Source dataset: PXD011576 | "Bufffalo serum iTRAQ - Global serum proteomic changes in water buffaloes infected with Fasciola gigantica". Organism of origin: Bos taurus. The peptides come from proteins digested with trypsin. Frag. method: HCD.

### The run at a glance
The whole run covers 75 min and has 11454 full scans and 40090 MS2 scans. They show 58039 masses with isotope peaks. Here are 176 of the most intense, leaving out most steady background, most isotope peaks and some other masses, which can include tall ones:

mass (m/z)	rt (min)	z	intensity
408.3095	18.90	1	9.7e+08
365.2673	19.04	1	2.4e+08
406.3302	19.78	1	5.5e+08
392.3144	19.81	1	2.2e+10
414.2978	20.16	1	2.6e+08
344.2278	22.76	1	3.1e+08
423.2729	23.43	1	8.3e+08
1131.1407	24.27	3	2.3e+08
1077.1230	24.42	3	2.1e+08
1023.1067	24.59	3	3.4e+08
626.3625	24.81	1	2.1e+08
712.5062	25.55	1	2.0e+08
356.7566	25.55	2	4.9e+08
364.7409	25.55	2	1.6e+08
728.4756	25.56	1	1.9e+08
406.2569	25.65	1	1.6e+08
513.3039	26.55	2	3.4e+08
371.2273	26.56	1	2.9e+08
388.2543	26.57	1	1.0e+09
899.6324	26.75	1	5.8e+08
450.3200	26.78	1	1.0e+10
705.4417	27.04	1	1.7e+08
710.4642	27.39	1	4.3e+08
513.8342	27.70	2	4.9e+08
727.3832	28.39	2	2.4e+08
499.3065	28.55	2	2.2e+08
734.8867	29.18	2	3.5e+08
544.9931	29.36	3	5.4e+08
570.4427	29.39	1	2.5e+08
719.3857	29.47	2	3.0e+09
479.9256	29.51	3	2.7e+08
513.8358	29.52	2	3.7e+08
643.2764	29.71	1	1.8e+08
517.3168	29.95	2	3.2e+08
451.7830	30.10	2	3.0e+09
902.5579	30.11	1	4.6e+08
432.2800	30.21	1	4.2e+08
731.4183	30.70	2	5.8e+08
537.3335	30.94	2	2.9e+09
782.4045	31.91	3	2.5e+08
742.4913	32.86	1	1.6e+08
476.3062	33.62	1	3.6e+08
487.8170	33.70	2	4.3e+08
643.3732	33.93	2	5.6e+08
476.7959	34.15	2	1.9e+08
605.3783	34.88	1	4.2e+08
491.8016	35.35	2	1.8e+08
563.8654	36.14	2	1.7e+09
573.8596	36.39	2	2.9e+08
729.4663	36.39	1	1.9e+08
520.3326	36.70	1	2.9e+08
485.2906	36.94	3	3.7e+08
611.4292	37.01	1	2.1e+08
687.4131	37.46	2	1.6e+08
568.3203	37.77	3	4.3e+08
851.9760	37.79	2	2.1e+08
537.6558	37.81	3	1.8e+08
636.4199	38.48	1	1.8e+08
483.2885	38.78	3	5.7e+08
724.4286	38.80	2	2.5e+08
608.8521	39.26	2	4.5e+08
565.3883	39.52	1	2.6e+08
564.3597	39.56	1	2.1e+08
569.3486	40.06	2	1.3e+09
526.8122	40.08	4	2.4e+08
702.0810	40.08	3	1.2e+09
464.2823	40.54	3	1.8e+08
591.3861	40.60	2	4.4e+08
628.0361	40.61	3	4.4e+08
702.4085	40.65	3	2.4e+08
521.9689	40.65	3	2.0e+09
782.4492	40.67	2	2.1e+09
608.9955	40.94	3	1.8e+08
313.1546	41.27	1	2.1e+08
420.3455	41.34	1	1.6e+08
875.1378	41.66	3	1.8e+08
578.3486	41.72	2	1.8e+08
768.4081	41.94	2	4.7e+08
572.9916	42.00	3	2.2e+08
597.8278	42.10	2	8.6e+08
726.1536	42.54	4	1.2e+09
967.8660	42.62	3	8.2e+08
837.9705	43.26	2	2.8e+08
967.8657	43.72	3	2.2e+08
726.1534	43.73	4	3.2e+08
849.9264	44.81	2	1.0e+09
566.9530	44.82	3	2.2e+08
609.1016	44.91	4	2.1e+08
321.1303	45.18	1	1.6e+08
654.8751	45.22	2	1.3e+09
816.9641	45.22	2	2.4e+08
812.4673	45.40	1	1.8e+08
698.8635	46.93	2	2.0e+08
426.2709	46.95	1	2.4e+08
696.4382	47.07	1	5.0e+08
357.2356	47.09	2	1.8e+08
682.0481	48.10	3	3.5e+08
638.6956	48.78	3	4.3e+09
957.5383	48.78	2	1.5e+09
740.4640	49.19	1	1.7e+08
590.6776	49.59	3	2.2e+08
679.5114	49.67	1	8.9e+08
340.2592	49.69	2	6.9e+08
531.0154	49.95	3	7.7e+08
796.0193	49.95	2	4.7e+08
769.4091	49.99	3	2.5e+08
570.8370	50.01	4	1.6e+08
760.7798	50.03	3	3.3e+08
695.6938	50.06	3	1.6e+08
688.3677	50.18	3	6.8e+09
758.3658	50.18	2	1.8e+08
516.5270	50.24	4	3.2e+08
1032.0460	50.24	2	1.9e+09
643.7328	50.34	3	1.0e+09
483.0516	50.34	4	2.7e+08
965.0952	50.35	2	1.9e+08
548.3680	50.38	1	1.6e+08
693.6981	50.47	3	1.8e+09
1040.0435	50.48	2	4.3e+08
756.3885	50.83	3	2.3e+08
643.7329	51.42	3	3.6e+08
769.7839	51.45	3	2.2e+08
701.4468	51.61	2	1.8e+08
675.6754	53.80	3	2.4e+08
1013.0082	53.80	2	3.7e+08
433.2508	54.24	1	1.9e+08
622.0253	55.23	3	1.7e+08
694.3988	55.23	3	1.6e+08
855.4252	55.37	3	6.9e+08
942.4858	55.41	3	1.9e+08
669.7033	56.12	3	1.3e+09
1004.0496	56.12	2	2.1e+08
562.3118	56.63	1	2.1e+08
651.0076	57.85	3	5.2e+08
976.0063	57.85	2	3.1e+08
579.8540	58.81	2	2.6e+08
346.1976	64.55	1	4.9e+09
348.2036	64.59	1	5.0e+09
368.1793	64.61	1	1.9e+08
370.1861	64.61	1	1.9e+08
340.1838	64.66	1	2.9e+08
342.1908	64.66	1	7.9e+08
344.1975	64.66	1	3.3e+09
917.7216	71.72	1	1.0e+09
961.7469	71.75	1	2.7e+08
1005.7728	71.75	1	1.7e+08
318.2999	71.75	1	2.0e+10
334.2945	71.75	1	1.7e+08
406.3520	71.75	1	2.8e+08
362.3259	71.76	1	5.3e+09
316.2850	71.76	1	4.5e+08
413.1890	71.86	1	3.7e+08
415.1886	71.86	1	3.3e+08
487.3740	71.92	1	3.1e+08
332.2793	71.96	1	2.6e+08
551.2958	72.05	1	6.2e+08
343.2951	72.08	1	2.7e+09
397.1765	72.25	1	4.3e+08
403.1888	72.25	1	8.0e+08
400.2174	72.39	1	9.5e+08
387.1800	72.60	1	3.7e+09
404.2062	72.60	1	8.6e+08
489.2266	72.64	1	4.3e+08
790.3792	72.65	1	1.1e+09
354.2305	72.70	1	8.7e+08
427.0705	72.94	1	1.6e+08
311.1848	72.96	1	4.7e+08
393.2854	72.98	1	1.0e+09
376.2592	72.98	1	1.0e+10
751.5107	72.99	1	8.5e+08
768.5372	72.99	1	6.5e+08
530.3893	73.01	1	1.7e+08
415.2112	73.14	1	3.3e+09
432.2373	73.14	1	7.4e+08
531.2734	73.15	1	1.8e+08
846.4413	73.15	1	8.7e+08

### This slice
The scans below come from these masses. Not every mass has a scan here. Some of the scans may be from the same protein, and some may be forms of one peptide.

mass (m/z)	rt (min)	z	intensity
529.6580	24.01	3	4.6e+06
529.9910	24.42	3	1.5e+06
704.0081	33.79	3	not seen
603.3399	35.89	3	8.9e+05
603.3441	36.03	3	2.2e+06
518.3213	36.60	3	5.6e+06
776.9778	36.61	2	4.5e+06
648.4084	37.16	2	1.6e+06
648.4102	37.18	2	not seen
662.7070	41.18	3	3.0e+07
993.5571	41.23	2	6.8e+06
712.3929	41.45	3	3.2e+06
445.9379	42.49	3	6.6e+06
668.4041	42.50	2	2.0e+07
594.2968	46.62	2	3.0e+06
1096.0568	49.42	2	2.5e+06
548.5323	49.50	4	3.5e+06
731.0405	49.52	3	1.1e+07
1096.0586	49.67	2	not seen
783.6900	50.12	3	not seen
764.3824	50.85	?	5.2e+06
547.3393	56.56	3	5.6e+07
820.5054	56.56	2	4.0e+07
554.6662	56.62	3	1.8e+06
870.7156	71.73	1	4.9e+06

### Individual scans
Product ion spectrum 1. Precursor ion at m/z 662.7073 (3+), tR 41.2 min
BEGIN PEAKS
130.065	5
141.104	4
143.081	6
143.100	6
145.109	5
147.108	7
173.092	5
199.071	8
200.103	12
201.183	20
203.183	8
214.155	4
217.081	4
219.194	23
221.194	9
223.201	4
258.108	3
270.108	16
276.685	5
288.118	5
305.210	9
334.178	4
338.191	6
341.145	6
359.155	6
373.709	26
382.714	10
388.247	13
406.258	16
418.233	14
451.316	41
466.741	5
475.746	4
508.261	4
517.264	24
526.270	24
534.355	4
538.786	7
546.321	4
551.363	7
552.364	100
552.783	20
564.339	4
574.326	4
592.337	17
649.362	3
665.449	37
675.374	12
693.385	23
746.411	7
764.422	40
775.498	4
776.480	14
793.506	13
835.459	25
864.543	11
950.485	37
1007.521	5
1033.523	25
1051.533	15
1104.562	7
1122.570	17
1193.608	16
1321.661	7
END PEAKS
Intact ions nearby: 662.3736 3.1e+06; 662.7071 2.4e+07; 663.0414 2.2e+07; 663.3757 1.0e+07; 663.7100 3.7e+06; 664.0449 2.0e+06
Peak annotations: y1 at 451.316, y2 at 552.364, y2++ at 276.685, y3 at 665.449, y4 at 793.506, y5 at 864.543, b6 at 950.485, b7 at 1051.533, b8 at 1122.570, b9 at 1193.608, b10 at 1321.661, y2-H2O at 534.355, y4-H2O at 775.498, y4-NH3 at 776.480, y4-H2O++ at 388.247, b7-H2O at 1033.523, b8-H2O at 1104.562, int AA at 143.081, int TA at 173.092, int AQ at 200.103, whole tag at 305.210
Matches:
  [iTRAQ8plex]-SWTAAETAAQITK[iTRAQ8plex] - 99%
Source protein: MHC class I antigen (BoLA, G9HR65, Bos taurus)

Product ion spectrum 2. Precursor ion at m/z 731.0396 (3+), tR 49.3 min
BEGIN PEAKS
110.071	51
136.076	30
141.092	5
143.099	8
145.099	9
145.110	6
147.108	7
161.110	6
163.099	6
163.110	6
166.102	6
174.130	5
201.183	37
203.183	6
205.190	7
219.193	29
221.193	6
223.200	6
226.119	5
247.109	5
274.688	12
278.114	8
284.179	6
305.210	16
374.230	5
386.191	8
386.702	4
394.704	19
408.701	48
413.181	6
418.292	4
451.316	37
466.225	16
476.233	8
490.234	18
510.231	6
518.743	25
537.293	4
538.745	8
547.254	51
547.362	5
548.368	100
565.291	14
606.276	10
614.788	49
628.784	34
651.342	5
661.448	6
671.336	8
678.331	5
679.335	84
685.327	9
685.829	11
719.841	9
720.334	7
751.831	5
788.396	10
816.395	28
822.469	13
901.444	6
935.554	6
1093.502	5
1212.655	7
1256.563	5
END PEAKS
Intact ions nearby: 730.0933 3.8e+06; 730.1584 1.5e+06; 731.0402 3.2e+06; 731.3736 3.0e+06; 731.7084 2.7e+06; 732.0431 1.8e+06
Peak annotations: y1 at 451.316, y2 at 548.368, y2++ at 274.688, y3 at 661.448, y4 at 822.469, y5 at 935.554, y8 at 1212.655, b1 at 466.225, b2 at 565.291, b3 at 679.335, b4 at 816.395, b4++ at 408.701, b5++ at 490.234, b6++ at 518.743, b7 at 1093.502, b7++ at 547.254, b8 at 1256.563, b8++ at 628.784, b9++ at 685.327, b6-NH3++ at 510.231, b7-NH3++ at 538.745, a2 at 537.293, a3 at 651.342, a4 at 788.396, int YGG at 278.114, immonium H at 110.071, immonium Y at 136.076, whole tag at 305.210, b9++ 13C at 685.829
Matches:
  [+304.2054]-C[+58.0055]VNHYGGYLC[+58.0055]LPK[+304.2054] - 90%
Source protein: EGF-containing fibulin-like extracellular matrix protein 1 (EFEMP1, A0A3Q1MIU1, Bos taurus)

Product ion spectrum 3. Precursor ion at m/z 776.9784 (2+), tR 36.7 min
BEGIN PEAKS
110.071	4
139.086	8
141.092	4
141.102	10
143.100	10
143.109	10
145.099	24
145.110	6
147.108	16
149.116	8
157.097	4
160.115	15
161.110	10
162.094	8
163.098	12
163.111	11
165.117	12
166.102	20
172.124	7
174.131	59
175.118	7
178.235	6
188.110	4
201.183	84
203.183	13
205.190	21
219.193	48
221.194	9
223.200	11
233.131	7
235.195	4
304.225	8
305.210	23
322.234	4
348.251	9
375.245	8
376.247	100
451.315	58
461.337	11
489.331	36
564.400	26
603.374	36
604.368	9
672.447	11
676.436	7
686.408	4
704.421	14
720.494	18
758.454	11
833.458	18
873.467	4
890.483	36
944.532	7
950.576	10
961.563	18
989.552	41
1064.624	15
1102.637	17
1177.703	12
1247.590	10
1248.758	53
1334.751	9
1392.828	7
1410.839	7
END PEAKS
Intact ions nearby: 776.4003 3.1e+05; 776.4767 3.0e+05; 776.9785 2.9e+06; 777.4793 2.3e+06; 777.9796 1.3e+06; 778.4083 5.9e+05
Peak annotations: y1 at 451.315, y2 at 564.400, y4 at 720.494, y6 at 950.576, y7 at 1064.624, y8 at 1177.703, b1 at 376.247, b2 at 489.331, b3 at 603.374, b4 at 704.421, b5 at 833.458, b6 at 890.483, b7 at 989.552, b8 at 1102.637, b4-H2O at 686.408, a1 at 348.251, a2 at 461.337, a7 at 961.563, int GV at 157.097, whole tag at 305.210
Matches:
  [iTRAQ8plex]-ALNTEGVLK[iTRAQ8plex] - 99%
Source protein: Coagulation factor XIII A chain (F13A1, F1MW44, Bos taurus)

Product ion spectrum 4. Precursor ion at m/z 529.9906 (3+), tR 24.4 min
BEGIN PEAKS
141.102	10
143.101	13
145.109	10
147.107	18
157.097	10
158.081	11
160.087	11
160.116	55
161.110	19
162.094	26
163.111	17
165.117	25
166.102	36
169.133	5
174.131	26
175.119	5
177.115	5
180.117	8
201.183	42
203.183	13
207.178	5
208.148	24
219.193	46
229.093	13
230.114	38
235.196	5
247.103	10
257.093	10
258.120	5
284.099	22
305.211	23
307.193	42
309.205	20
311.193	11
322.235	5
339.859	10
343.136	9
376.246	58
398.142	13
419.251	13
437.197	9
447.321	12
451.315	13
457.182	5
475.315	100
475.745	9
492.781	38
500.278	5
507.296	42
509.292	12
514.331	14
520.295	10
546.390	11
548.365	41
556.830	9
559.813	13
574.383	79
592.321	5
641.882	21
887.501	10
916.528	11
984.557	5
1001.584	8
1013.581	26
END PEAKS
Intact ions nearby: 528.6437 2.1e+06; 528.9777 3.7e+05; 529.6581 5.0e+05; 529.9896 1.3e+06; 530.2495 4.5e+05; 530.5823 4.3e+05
Peak annotations: no assignments
Matches: no reliable match

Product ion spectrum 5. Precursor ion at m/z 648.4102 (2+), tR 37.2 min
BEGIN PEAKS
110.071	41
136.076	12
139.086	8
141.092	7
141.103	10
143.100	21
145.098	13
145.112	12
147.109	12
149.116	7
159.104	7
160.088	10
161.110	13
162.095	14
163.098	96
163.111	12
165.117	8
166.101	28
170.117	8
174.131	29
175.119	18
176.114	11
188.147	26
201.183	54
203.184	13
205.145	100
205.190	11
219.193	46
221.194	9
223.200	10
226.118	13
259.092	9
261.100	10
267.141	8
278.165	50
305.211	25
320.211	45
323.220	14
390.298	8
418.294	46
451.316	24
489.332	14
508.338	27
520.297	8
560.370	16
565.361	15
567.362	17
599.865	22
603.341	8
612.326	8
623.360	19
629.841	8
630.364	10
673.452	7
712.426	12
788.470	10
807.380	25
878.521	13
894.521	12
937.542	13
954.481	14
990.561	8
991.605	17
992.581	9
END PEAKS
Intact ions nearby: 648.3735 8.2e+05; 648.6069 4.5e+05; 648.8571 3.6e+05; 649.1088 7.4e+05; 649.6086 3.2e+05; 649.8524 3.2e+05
Peak annotations: y1 at 451.316, y2 at 508.338, y3 at 623.360, y6 at 878.521, b1 at 418.294, b2 at 489.332, b3 at 560.370, b4 at 673.452, a1 at 390.298, whole tag at 305.211
Matches:
  [iTRAQ8plex]-LAALN[Deamidated]GK[iTRAQ8plex] - 85%
  none of these - 15%
Source protein: Neural cell adhesion molecule 1 (NCAM1, P31836, Bos taurus) (or a close relative)

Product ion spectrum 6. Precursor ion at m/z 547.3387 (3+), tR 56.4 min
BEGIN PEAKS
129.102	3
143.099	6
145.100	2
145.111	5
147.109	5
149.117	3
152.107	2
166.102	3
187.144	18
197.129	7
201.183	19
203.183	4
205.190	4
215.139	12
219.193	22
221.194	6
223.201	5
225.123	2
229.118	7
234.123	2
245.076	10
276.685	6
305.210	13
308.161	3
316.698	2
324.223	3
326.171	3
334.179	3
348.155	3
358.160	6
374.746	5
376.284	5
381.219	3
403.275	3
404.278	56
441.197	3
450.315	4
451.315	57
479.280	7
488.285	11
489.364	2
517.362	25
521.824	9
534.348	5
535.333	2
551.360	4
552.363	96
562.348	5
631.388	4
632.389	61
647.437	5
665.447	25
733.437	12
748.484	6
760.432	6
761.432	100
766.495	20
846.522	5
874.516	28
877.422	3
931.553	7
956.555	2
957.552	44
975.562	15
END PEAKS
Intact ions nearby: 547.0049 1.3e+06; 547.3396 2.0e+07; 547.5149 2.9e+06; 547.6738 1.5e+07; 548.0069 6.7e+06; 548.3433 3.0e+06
Peak annotations: y1 at 451.315, y2 at 552.363, y2++ at 276.685, y3 at 665.447, y4 at 766.495, b1 at 404.278, b2 at 517.362, b3 at 632.389, b4 at 761.432, b5 at 874.516, b6 at 975.562, y2-H2O at 534.348, y2-NH3 at 535.333, y3-H2O at 647.437, y3-H2O++ at 324.223, y4-H2O at 748.484, y4-H2O++ at 374.746, b6-H2O at 957.552, a1 at 376.284, a2 at 489.364, a4 at 733.437, a5 at 846.522, int LT-CO at 187.144, int LT-H2O at 197.129, int LT at 215.139, int LD at 229.118, int DE at 245.076, int LDE at 358.160, whole tag at 305.210
Matches:
  [iTRAQ8plex]-VLDELTLTK[iTRAQ8plex] - 99%
Source protein: Keratin, type I cytoskeletal 10 (KRT10, P13645, Homo sapiens) (or a close relative), a common contaminant

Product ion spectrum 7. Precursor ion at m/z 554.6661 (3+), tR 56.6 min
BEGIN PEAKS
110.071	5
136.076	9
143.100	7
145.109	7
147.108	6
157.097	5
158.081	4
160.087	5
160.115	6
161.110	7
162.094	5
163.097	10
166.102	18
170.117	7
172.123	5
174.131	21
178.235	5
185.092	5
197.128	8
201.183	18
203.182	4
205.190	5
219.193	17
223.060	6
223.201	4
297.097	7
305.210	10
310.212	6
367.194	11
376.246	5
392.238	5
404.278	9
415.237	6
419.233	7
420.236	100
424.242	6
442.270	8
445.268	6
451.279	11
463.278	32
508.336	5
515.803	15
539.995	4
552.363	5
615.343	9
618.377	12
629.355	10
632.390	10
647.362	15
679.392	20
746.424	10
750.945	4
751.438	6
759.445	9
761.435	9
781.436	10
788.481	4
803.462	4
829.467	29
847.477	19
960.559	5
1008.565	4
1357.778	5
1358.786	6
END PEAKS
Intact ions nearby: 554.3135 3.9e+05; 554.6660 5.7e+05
Peak annotations: no assignments
Matches: unidentified

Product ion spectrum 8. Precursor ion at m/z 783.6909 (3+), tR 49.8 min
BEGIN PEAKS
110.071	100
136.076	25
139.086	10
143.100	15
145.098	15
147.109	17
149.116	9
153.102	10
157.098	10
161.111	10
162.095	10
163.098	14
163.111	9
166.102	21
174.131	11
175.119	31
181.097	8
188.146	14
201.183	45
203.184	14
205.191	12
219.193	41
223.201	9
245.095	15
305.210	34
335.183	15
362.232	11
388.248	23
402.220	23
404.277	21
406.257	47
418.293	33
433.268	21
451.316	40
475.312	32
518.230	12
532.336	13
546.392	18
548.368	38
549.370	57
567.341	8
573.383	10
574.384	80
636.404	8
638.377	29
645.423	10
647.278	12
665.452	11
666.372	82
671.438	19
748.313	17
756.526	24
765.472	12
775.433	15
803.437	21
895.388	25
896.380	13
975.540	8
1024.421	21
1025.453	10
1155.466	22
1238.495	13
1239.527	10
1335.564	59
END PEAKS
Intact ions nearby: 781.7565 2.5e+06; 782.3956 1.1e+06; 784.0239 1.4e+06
Peak annotations: no assignments
Matches: unassigned

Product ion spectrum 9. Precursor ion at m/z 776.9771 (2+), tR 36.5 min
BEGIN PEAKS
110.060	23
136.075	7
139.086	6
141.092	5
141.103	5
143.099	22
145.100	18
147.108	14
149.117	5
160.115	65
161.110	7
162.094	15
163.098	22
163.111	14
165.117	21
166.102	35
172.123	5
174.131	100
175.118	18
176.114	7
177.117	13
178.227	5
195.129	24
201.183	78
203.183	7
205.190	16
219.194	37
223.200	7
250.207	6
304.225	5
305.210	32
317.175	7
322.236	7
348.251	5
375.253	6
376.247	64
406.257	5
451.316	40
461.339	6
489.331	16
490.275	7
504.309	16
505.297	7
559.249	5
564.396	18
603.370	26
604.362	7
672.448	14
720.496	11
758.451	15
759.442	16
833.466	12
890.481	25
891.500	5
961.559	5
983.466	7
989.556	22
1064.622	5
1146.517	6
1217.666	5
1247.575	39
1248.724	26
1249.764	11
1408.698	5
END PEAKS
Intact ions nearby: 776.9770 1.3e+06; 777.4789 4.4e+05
Same precursor as scan 3 and at about the same time. The peaks in common include scan 3's b3, b5, b6, b7, y1, y2, y4 and y7.
Peak annotations: y1 at 451.316, y2 at 564.396, y4 at 720.496, y7 at 1064.622, b1 at 376.247, b2 at 489.331, b3 at 603.370, b5 at 833.466, b6 at 890.481, b7 at 989.556, a1 at 348.251, a2 at 461.339, a7 at 961.559, whole tag at 305.210
Matches:
  [iTRAQ8plex]-ALNTEGVLK[iTRAQ8plex] - 99%
Source protein: Coagulation factor XIII A chain (F13A1, F1MW44, Bos taurus)

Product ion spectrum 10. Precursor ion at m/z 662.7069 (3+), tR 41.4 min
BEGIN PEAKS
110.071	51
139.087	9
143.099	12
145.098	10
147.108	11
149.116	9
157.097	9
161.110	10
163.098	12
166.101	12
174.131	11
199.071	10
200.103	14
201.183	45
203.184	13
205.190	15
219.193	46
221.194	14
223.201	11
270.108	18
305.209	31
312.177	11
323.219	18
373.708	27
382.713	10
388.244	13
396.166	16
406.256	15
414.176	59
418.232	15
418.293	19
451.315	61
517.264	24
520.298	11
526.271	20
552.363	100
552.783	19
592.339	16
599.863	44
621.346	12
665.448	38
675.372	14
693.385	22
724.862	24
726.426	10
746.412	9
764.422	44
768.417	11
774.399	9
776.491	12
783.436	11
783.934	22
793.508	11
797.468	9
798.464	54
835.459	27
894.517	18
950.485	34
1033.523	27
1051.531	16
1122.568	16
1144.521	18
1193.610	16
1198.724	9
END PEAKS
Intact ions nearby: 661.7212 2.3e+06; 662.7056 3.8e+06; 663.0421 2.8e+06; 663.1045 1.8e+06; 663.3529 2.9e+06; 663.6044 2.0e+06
Same precursor as scan 1 and at about the same time. Shared peaks include scan 1's b6, b7, b8, b9, y1, y2, y3 and y4.
Peak annotations: y1 at 451.315, y2 at 552.363, y3 at 665.448, y4 at 793.508, b6 at 950.485, b7 at 1051.531, b8 at 1122.568, b9 at 1193.610, b7-H2O at 1033.523, whole tag at 305.209
Matches:
  [iTRAQ8plex]-SWTAAETAAQITK[iTRAQ8plex] - 99%
Source protein: MHC class I antigen (BoLA, G9HR65, Bos taurus)

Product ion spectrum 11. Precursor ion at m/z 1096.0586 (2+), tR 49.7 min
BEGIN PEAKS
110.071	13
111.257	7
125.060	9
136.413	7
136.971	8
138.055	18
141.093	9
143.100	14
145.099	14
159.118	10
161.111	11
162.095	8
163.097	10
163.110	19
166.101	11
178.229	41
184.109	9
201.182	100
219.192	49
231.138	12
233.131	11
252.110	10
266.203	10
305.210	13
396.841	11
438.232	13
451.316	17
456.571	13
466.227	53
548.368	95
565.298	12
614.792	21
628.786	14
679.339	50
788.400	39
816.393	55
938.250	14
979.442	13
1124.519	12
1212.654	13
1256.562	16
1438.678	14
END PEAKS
Same neutral mass as scan 2, at another charge and at about the same time. The peaks in common include that scan's b2, b3, b4, b8, b8++, y1, y2 and y8.
Peak annotations: y1 at 451.316, y2 at 548.368, y8 at 1212.654, b1 at 466.227, b2 at 565.298, b3 at 679.339, b4 at 816.393, b8 at 1256.562, b8++ at 628.786, a1 at 438.232, a4 at 788.400, int NH at 252.110, immonium H at 110.071, whole tag at 305.210
Matches:
  [+304.2054]-C[+58.0055]VNHYGGYLC[+58.0055]LPK[+304.2054] - 90%
Source protein: EGF-containing fibulin-like extracellular matrix protein 1 (EFEMP1, A0A3Q1MIU1, Bos taurus)

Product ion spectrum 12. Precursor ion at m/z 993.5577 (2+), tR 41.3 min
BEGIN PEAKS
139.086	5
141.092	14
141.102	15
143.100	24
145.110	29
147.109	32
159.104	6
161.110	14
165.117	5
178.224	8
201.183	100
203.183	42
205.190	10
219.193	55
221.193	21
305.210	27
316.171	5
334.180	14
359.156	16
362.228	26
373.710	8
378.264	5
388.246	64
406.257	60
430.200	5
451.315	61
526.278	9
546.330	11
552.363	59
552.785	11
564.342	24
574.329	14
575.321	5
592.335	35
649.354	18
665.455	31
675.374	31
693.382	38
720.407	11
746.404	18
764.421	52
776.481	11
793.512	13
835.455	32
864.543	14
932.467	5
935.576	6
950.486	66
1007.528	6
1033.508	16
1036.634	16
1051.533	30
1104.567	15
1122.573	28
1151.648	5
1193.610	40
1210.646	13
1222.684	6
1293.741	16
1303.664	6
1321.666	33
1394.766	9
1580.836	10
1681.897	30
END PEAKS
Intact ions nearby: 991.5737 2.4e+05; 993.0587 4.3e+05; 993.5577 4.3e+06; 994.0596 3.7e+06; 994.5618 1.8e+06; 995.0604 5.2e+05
The same neutral mass as scan 1, in a different charge state and at about the same time. The peaks in common include scan 1's b8, b9, b10, y1, y2, y3, y4 and y5.
Peak annotations: y1 at 451.315, y2 at 552.363, y3 at 665.455, y4 at 793.512, y5 at 864.543, y6 at 935.576, y7 at 1036.634, b6 at 950.486, b7 at 1051.533, b8 at 1122.573, b9 at 1193.610, b10 at 1321.666, y4-NH3 at 776.481, y8-H2O++ at 574.329, b6-H2O at 932.467, b8-H2O at 1104.567, b10-H2O at 1303.664, whole tag at 305.210
Matches:
  [iTRAQ8plex]-SWTAAETAAQITK[iTRAQ8plex] - 98%
Source protein: MHC class I antigen (BoLA, G9HR65, Bos taurus)

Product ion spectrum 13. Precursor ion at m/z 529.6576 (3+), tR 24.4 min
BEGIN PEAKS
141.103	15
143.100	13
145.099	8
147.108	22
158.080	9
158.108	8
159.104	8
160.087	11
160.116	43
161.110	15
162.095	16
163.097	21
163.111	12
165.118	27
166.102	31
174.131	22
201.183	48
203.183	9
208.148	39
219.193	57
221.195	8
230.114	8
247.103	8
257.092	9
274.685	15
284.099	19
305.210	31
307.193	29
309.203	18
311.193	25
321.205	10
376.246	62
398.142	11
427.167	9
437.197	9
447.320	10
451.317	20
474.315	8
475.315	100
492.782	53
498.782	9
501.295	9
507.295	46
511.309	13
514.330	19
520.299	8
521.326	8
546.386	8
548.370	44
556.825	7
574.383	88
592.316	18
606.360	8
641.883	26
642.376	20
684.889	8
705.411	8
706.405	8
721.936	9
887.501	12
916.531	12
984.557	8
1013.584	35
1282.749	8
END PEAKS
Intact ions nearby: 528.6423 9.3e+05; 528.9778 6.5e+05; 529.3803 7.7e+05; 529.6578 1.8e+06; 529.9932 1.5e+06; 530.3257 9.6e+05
Peak annotations: no assignments
Matches: no reliable match

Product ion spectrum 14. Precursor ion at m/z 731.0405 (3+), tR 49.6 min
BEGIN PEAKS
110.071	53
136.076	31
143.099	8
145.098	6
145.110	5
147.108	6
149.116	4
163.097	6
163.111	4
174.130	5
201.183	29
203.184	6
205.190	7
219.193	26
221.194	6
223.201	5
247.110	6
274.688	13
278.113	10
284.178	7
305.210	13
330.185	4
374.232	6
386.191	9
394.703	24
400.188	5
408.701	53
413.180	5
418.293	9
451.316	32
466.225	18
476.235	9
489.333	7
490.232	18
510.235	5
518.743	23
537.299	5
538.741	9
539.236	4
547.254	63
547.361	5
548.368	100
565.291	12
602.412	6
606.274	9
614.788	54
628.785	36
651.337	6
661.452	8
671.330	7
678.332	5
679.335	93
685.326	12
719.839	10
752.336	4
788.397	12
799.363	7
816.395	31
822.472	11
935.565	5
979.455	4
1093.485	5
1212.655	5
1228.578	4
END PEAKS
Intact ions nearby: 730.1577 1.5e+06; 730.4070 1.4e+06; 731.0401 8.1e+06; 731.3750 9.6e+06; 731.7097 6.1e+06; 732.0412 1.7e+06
Same precursor as scan 2 and at about the same time. The peaks in common include that scan's b8++, b9++, y1, y2, y2++, y3, y4 and y8.
Peak annotations: y1 at 451.316, y2 at 548.368, y2++ at 274.688, y3 at 661.452, y4 at 822.472, y8 at 1212.655, b1 at 466.225, b2 at 565.291, b3 at 679.335, b4 at 816.395, b4++ at 408.701, b5 at 979.455, b5++ at 490.232, b6++ at 518.743, b7++ at 547.254, b8++ at 628.785, b9++ at 685.326, b4-NH3 at 799.363, b4-NH3++ at 400.188, b7-NH3++ at 538.741, a2 at 537.299, a3 at 651.337, a4 at 788.397, int YGG at 278.113, immonium H at 110.071, immonium Y at 136.076, whole tag at 305.210
Matches:
  [+304.2054]-C[+58.0055]VNHYGGYLC[+58.0055]LPK[+304.2054] - 90%
Source protein: EGF-containing fibulin-like extracellular matrix protein 1 (EFEMP1, A0A3Q1MIU1, Bos taurus)

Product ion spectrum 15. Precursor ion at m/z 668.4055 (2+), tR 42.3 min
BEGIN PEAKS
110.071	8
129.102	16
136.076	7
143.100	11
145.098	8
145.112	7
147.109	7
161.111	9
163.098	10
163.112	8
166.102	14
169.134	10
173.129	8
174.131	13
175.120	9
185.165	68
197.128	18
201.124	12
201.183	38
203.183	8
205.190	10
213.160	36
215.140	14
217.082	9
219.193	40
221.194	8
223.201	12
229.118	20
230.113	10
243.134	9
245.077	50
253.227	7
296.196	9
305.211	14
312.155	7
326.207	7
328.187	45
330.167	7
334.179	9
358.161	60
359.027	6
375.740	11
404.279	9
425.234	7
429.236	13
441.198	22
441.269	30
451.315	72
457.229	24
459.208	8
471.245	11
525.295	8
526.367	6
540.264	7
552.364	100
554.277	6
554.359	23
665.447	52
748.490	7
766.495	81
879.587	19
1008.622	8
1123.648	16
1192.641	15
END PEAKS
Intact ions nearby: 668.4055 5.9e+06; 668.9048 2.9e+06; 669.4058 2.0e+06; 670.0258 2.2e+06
Compared with scan 6, this peptide measures about 304.20 Da lighter. Recurring here: that scan's y1, y2, y3 and y4. Moved by the same mass: scan 6's b2 to 213.160, b3 to 328.187, b4 to 457.229.
Peak annotations: y1 at 451.315, y2 at 552.364, y3 at 665.447, y4 at 766.495, y5 at 879.587, y6 at 1008.622, y7 at 1123.648, b2 at 213.160, b3 at 328.187, b4 at 457.229, y4-H2O at 748.490, a2 at 185.165, a4 at 429.236, int LT-H2O at 197.128, int LD-CO at 201.124, int LT at 215.140, int DE-CO at 217.082, int LD at 229.118, int EL at 243.134, int DE at 245.077, int LDE at 358.161, int DELT at 459.208, int LDEL at 471.245, whole tag at 305.211
Matches:
  VLDELTLTK[iTRAQ8plex] - 99%
Source protein: Keratin, type I cytoskeletal 10 (KRT10, P13645, Homo sapiens) (or a close relative), a common contaminant

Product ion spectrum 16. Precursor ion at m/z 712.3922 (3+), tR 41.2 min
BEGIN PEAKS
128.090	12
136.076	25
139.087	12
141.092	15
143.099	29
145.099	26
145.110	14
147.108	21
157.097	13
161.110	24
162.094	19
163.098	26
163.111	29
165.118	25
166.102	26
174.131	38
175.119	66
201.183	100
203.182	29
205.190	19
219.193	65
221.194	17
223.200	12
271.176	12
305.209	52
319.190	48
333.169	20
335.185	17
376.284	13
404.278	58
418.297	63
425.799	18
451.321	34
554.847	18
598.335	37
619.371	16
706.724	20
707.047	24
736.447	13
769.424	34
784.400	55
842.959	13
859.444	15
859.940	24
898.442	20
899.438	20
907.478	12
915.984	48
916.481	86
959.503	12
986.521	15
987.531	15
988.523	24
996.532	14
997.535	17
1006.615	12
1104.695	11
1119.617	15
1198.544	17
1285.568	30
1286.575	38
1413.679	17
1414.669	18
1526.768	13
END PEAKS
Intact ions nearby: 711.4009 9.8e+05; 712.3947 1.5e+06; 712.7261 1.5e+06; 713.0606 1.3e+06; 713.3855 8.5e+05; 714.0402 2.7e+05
Peak annotations: y1 at 175.119, y4 at 598.335, y6 at 784.400, y7 at 898.442, y10 at 1198.544, y12++ at 859.444, b1 at 418.297, b2++ at 425.799, b5++ at 554.847, b6++ at 619.371, b9++ at 769.424, b10++ at 842.959, y2-NH3 at 271.176, b11-NH3++ at 915.984, p-NH3+++ at 706.724, immonium Y at 136.076, y12++ 13C at 859.940, y7 13C at 899.438, b11-NH3++ 13C at 916.481
Matches:
  [iTRAQ8plex]-IK[iTRAQ8plex]SGNENGEFYLR - 99%
Source protein: EGF-containing fibulin-like extracellular matrix protein 1 (EFEMP1, A0A3Q1MIU1, Bos taurus)

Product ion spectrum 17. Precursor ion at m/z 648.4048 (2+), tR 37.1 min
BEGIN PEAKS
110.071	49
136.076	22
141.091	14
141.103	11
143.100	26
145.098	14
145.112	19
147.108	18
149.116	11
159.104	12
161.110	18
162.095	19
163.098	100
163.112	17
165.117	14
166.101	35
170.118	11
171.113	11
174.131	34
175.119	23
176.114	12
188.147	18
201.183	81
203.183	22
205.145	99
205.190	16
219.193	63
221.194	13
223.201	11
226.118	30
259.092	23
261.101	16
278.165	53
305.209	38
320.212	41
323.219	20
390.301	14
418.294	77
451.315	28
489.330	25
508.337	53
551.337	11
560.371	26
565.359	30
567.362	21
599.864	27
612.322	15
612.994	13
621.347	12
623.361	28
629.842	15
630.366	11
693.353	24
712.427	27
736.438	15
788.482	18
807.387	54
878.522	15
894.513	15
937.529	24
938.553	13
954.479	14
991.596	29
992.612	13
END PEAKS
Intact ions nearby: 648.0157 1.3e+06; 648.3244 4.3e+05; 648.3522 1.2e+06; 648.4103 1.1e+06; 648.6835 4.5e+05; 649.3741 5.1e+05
Same precursor as scan 5 and at about the same time. Recurring here: scan 5's b1, b2, b3, y1, y2, y3 and y6.
Peak annotations: y1 at 451.315, y2 at 508.337, y3 at 623.361, y4 at 736.438, y6 at 878.522, b1 at 418.294, b2 at 489.330, b3 at 560.371, b5 at 788.482, a1 at 390.301, whole tag at 305.209
Matches:
  [iTRAQ8plex]-LAALN[Deamidated]GK[iTRAQ8plex] - 99%
Source protein: Neural cell adhesion molecule 1 (NCAM1, P31836, Bos taurus) (or a close relative)

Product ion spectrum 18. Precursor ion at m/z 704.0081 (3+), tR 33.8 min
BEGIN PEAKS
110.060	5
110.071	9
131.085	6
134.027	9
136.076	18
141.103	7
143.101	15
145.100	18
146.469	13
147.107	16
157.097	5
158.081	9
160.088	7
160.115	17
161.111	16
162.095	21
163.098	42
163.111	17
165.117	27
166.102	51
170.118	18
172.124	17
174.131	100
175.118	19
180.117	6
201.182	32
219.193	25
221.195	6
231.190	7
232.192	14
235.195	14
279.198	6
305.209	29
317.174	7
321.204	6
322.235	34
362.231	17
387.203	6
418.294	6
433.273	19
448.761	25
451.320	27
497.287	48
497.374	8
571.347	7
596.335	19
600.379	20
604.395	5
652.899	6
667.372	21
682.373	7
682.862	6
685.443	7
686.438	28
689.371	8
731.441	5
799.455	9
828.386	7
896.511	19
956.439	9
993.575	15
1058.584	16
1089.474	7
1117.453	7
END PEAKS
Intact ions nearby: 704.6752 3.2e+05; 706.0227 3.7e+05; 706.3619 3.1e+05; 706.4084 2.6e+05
Peak annotations: y1 at 451.320, y4 at 799.455, y5 at 896.511, y5++ at 448.761, y6 at 993.575, y6++ at 497.287, b1 at 362.231, b3 at 596.335, b4 at 667.372, b5 at 828.386, b6 at 956.439, b7 at 1117.453, immonium Y at 136.076
Matches:
  [+304.2054]-GSFAC[+58.0055]QC[+58.0055]PPGYQK[+304.2054] - 90%
Source protein: EGF-containing fibulin-like extracellular matrix protein 1 (EFEMP1, A0A3Q1MIU1, Bos taurus)

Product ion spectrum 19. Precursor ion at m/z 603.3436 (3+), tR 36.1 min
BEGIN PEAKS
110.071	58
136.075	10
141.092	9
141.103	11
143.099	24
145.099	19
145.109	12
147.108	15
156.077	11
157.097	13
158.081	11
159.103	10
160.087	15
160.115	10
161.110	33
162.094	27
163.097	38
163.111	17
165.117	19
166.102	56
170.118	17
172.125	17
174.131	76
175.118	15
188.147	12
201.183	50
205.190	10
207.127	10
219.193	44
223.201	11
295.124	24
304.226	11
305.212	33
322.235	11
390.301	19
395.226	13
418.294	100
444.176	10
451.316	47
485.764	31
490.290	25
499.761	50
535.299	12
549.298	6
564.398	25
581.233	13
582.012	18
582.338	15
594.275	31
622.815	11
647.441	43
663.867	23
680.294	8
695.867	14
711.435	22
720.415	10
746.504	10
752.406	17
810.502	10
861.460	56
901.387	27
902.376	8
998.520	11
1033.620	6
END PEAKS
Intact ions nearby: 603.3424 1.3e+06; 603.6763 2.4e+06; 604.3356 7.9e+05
Peak annotations: y1 at 451.316, y2 at 564.398, y3 at 711.435, y4 at 810.502, y10++ at 695.867, b1 at 418.294, b6 at 861.460, b7 at 998.520, b7++ at 499.761, b8++ at 549.298, b9++ at 622.815, y3-CH4SO at 647.441, y4-CH4SO at 746.504, y10-CH4SO++ at 663.867, a1 at 390.301, p-CH4SO+++ at 582.012, int PSGSDH at 581.233, immonium H at 110.071, whole tag at 305.212
Matches:
  [iTRAQ8plex]-LPSGSDHVM[Oxidation]LK[iTRAQ8plex] - 99%
Source protein: Neural cell adhesion molecule 1 (NCAM1, P31836, Bos taurus)

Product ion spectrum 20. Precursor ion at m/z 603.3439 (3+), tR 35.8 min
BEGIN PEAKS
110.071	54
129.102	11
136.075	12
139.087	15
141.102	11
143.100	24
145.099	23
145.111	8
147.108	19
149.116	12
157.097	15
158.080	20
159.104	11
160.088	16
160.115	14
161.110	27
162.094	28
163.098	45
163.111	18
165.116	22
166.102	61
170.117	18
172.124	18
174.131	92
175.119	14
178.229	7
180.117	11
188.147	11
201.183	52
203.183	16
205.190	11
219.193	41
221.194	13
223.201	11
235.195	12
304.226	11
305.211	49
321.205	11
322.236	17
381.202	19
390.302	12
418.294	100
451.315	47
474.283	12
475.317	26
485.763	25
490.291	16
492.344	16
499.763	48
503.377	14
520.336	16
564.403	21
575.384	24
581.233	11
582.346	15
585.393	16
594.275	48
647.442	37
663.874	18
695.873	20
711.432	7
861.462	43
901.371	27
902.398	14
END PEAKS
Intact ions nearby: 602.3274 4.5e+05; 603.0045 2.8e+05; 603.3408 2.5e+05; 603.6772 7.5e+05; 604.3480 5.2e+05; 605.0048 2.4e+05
Same precursor as scan 19 and at about the same time. Shared peaks include that scan's b1, b6, b7++, y1, y2, y3 and y10++.
Peak annotations: y1 at 451.315, y2 at 564.403, y3 at 711.432, y5++ at 474.283, y10++ at 695.873, b1 at 418.294, b6 at 861.462, b7++ at 499.763, a1 at 390.302, int PSGSDH at 581.233, immonium H at 110.071, whole tag at 305.211
Matches:
  [iTRAQ8plex]-LPSGSDHVM[Oxidation]LK[iTRAQ8plex] - 99%
Source protein: Neural cell adhesion molecule 1 (NCAM1, P31836, Bos taurus)

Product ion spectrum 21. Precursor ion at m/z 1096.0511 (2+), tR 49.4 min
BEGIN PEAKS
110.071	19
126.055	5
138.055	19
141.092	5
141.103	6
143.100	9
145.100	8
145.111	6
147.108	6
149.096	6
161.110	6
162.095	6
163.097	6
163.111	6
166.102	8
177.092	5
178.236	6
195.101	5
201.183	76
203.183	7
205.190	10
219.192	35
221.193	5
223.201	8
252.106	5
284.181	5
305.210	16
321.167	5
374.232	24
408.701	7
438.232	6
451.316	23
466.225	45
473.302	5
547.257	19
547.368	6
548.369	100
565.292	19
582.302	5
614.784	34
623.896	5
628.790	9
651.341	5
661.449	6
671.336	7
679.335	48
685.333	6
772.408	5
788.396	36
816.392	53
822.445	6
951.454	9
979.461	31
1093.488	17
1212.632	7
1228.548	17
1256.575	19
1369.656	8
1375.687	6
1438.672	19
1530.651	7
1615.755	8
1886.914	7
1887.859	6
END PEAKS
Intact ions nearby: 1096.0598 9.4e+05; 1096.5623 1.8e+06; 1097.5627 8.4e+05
The same neutral mass as scan 2, in a different charge state and at about the same time. The peaks in common include scan 2's b7, b7++, b8, b8++, b9++, y1, y2 and y3.
Peak annotations: y1 at 451.316, y2 at 548.369, y3 at 661.449, b1 at 466.225, b2 at 565.292, b3 at 679.335, b4 at 816.392, b5 at 979.461, b7 at 1093.488, b7++ at 547.257, b8 at 1256.575, b8++ at 628.790, b9 at 1369.656, b9++ at 685.333, b10 at 1530.651, a1 at 438.232, a3 at 651.341, a4 at 788.396, int NH at 252.106, immonium H at 110.071, whole tag at 305.210
Matches:
  [+304.2054]-C[+58.0055]VNHYGGYLC[+58.0055]LPK[+304.2054] - 90%
Source protein: EGF-containing fibulin-like extracellular matrix protein 1 (EFEMP1, A0A3Q1MIU1, Bos taurus)

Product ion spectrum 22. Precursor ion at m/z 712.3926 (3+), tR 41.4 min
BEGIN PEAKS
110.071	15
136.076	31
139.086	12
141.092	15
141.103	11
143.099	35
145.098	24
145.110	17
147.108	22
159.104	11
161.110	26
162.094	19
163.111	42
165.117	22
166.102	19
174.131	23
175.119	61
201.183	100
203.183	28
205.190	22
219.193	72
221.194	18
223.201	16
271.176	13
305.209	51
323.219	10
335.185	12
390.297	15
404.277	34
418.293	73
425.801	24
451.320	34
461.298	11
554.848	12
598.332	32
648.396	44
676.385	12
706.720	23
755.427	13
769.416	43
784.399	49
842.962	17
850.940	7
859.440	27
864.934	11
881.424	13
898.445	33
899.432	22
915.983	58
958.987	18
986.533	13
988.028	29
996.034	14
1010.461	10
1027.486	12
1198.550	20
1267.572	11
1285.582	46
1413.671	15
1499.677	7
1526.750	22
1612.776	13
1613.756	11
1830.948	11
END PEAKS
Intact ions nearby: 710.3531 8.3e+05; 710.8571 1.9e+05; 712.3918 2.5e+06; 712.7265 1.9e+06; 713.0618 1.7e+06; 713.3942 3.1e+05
The same precursor as scan 16 and at about the same time. Recurring here: that scan's b9++, b10++, y1, y4, y6, y7, y10 and y12++.
Peak annotations: y1 at 175.119, y4 at 598.332, y6 at 784.399, y7 at 898.445, y8 at 1027.486, y10 at 1198.550, y11 at 1285.582, y12++ at 859.440, b1 at 418.293, b2++ at 425.801, b5++ at 554.848, b7++ at 676.385, b9++ at 769.416, b10++ at 842.962, y2-NH3 at 271.176, y7-NH3 at 881.424, y8-NH3 at 1010.461, y11-H2O at 1267.572, y12-NH3++ at 850.940, b11-NH3 at 1830.948, b11-NH3++ at 915.983, a1 at 390.297, p-NH3+++ at 706.720, immonium Y at 136.076
Matches:
  [iTRAQ8plex]-IK[iTRAQ8plex]SGNENGEFYLR - 99%
Source protein: EGF-containing fibulin-like extracellular matrix protein 1 (EFEMP1, A0A3Q1MIU1, Bos taurus)

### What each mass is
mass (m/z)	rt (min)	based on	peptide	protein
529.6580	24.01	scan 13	unassigned	-
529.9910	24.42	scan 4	unassigned	-
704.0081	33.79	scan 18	[+304.2054]-GSFAC[+58.0055]QC[+58.0055]PPGYQK[+304.2054]	EFEMP1
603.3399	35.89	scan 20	[iTRAQ8plex]-LPSGSDHVM[Oxidation]LK[iTRAQ8plex]	NCAM1
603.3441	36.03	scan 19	[iTRAQ8plex]-LPSGSDHVM[Oxidation]LK[iTRAQ8plex]	NCAM1
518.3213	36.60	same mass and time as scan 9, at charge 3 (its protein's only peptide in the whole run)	[iTRAQ8plex]-ALNTEGVLK[iTRAQ8plex]	F13A1 (rests on one peptide)
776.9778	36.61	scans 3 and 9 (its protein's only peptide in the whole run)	[iTRAQ8plex]-ALNTEGVLK[iTRAQ8plex]	F13A1 (rests on one peptide)
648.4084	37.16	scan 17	[iTRAQ8plex]-LAALN[Deamidated]GK[iTRAQ8plex]	NCAM1 (or a close relative)
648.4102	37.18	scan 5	[iTRAQ8plex]-LAALN[Deamidated]GK[iTRAQ8plex]	NCAM1 (or a close relative)
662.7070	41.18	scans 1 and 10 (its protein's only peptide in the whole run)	[iTRAQ8plex]-SWTAAETAAQITK[iTRAQ8plex]	BoLA (rests on one peptide)
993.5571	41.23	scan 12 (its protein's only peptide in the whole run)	[iTRAQ8plex]-SWTAAETAAQITK[iTRAQ8plex]	BoLA (rests on one peptide)
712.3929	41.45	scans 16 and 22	[iTRAQ8plex]-IK[iTRAQ8plex]SGNENGEFYLR	EFEMP1
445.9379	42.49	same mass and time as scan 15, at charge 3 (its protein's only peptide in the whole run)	VLDELTLTK[iTRAQ8plex]	KRT10 of Homo sapiens (or a close relative), a contaminant (rests on one peptide)
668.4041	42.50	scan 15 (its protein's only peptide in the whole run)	VLDELTLTK[iTRAQ8plex]	KRT10 of Homo sapiens (or a close relative), a contaminant (rests on one peptide)
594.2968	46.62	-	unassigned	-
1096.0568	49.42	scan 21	[+304.2054]-C[+58.0055]VNHYGGYLC[+58.0055]LPK[+304.2054]	EFEMP1
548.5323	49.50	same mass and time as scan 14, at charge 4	[+304.2054]-C[+58.0055]VNHYGGYLC[+58.0055]LPK[+304.2054]	EFEMP1
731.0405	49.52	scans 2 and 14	[+304.2054]-C[+58.0055]VNHYGGYLC[+58.0055]LPK[+304.2054]	EFEMP1
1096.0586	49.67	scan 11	[+304.2054]-C[+58.0055]VNHYGGYLC[+58.0055]LPK[+304.2054]	EFEMP1
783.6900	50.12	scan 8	unassigned	-
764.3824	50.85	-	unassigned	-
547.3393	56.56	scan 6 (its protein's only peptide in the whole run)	[iTRAQ8plex]-VLDELTLTK[iTRAQ8plex]	KRT10 of Homo sapiens (or a close relative), a contaminant (rests on one peptide)
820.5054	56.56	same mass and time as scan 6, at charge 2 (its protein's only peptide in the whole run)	[iTRAQ8plex]-VLDELTLTK[iTRAQ8plex]	KRT10 of Homo sapiens (or a close relative), a contaminant (rests on one peptide)
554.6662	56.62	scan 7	unassigned	-
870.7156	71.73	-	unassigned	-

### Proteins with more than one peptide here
- Scans 2, 11, 14, 16, 18, 21 and 22: 3 peptides of EGF-containing fibulin-like extracellular matrix protein 1 (EFEMP1, A0A3Q1MIU1, Bos taurus). These scans cover residues 75-87, 214-226 and 447-459 of its 512 residues.
- Scans 5, 17, 19 and 20: 2 peptides of Neural cell adhesion molecule 1 (NCAM1, P31836, Bos taurus). These scans cover residues 585-591 and 660-670 of its 853 residues. 1 of the peptides could also come from a close relative.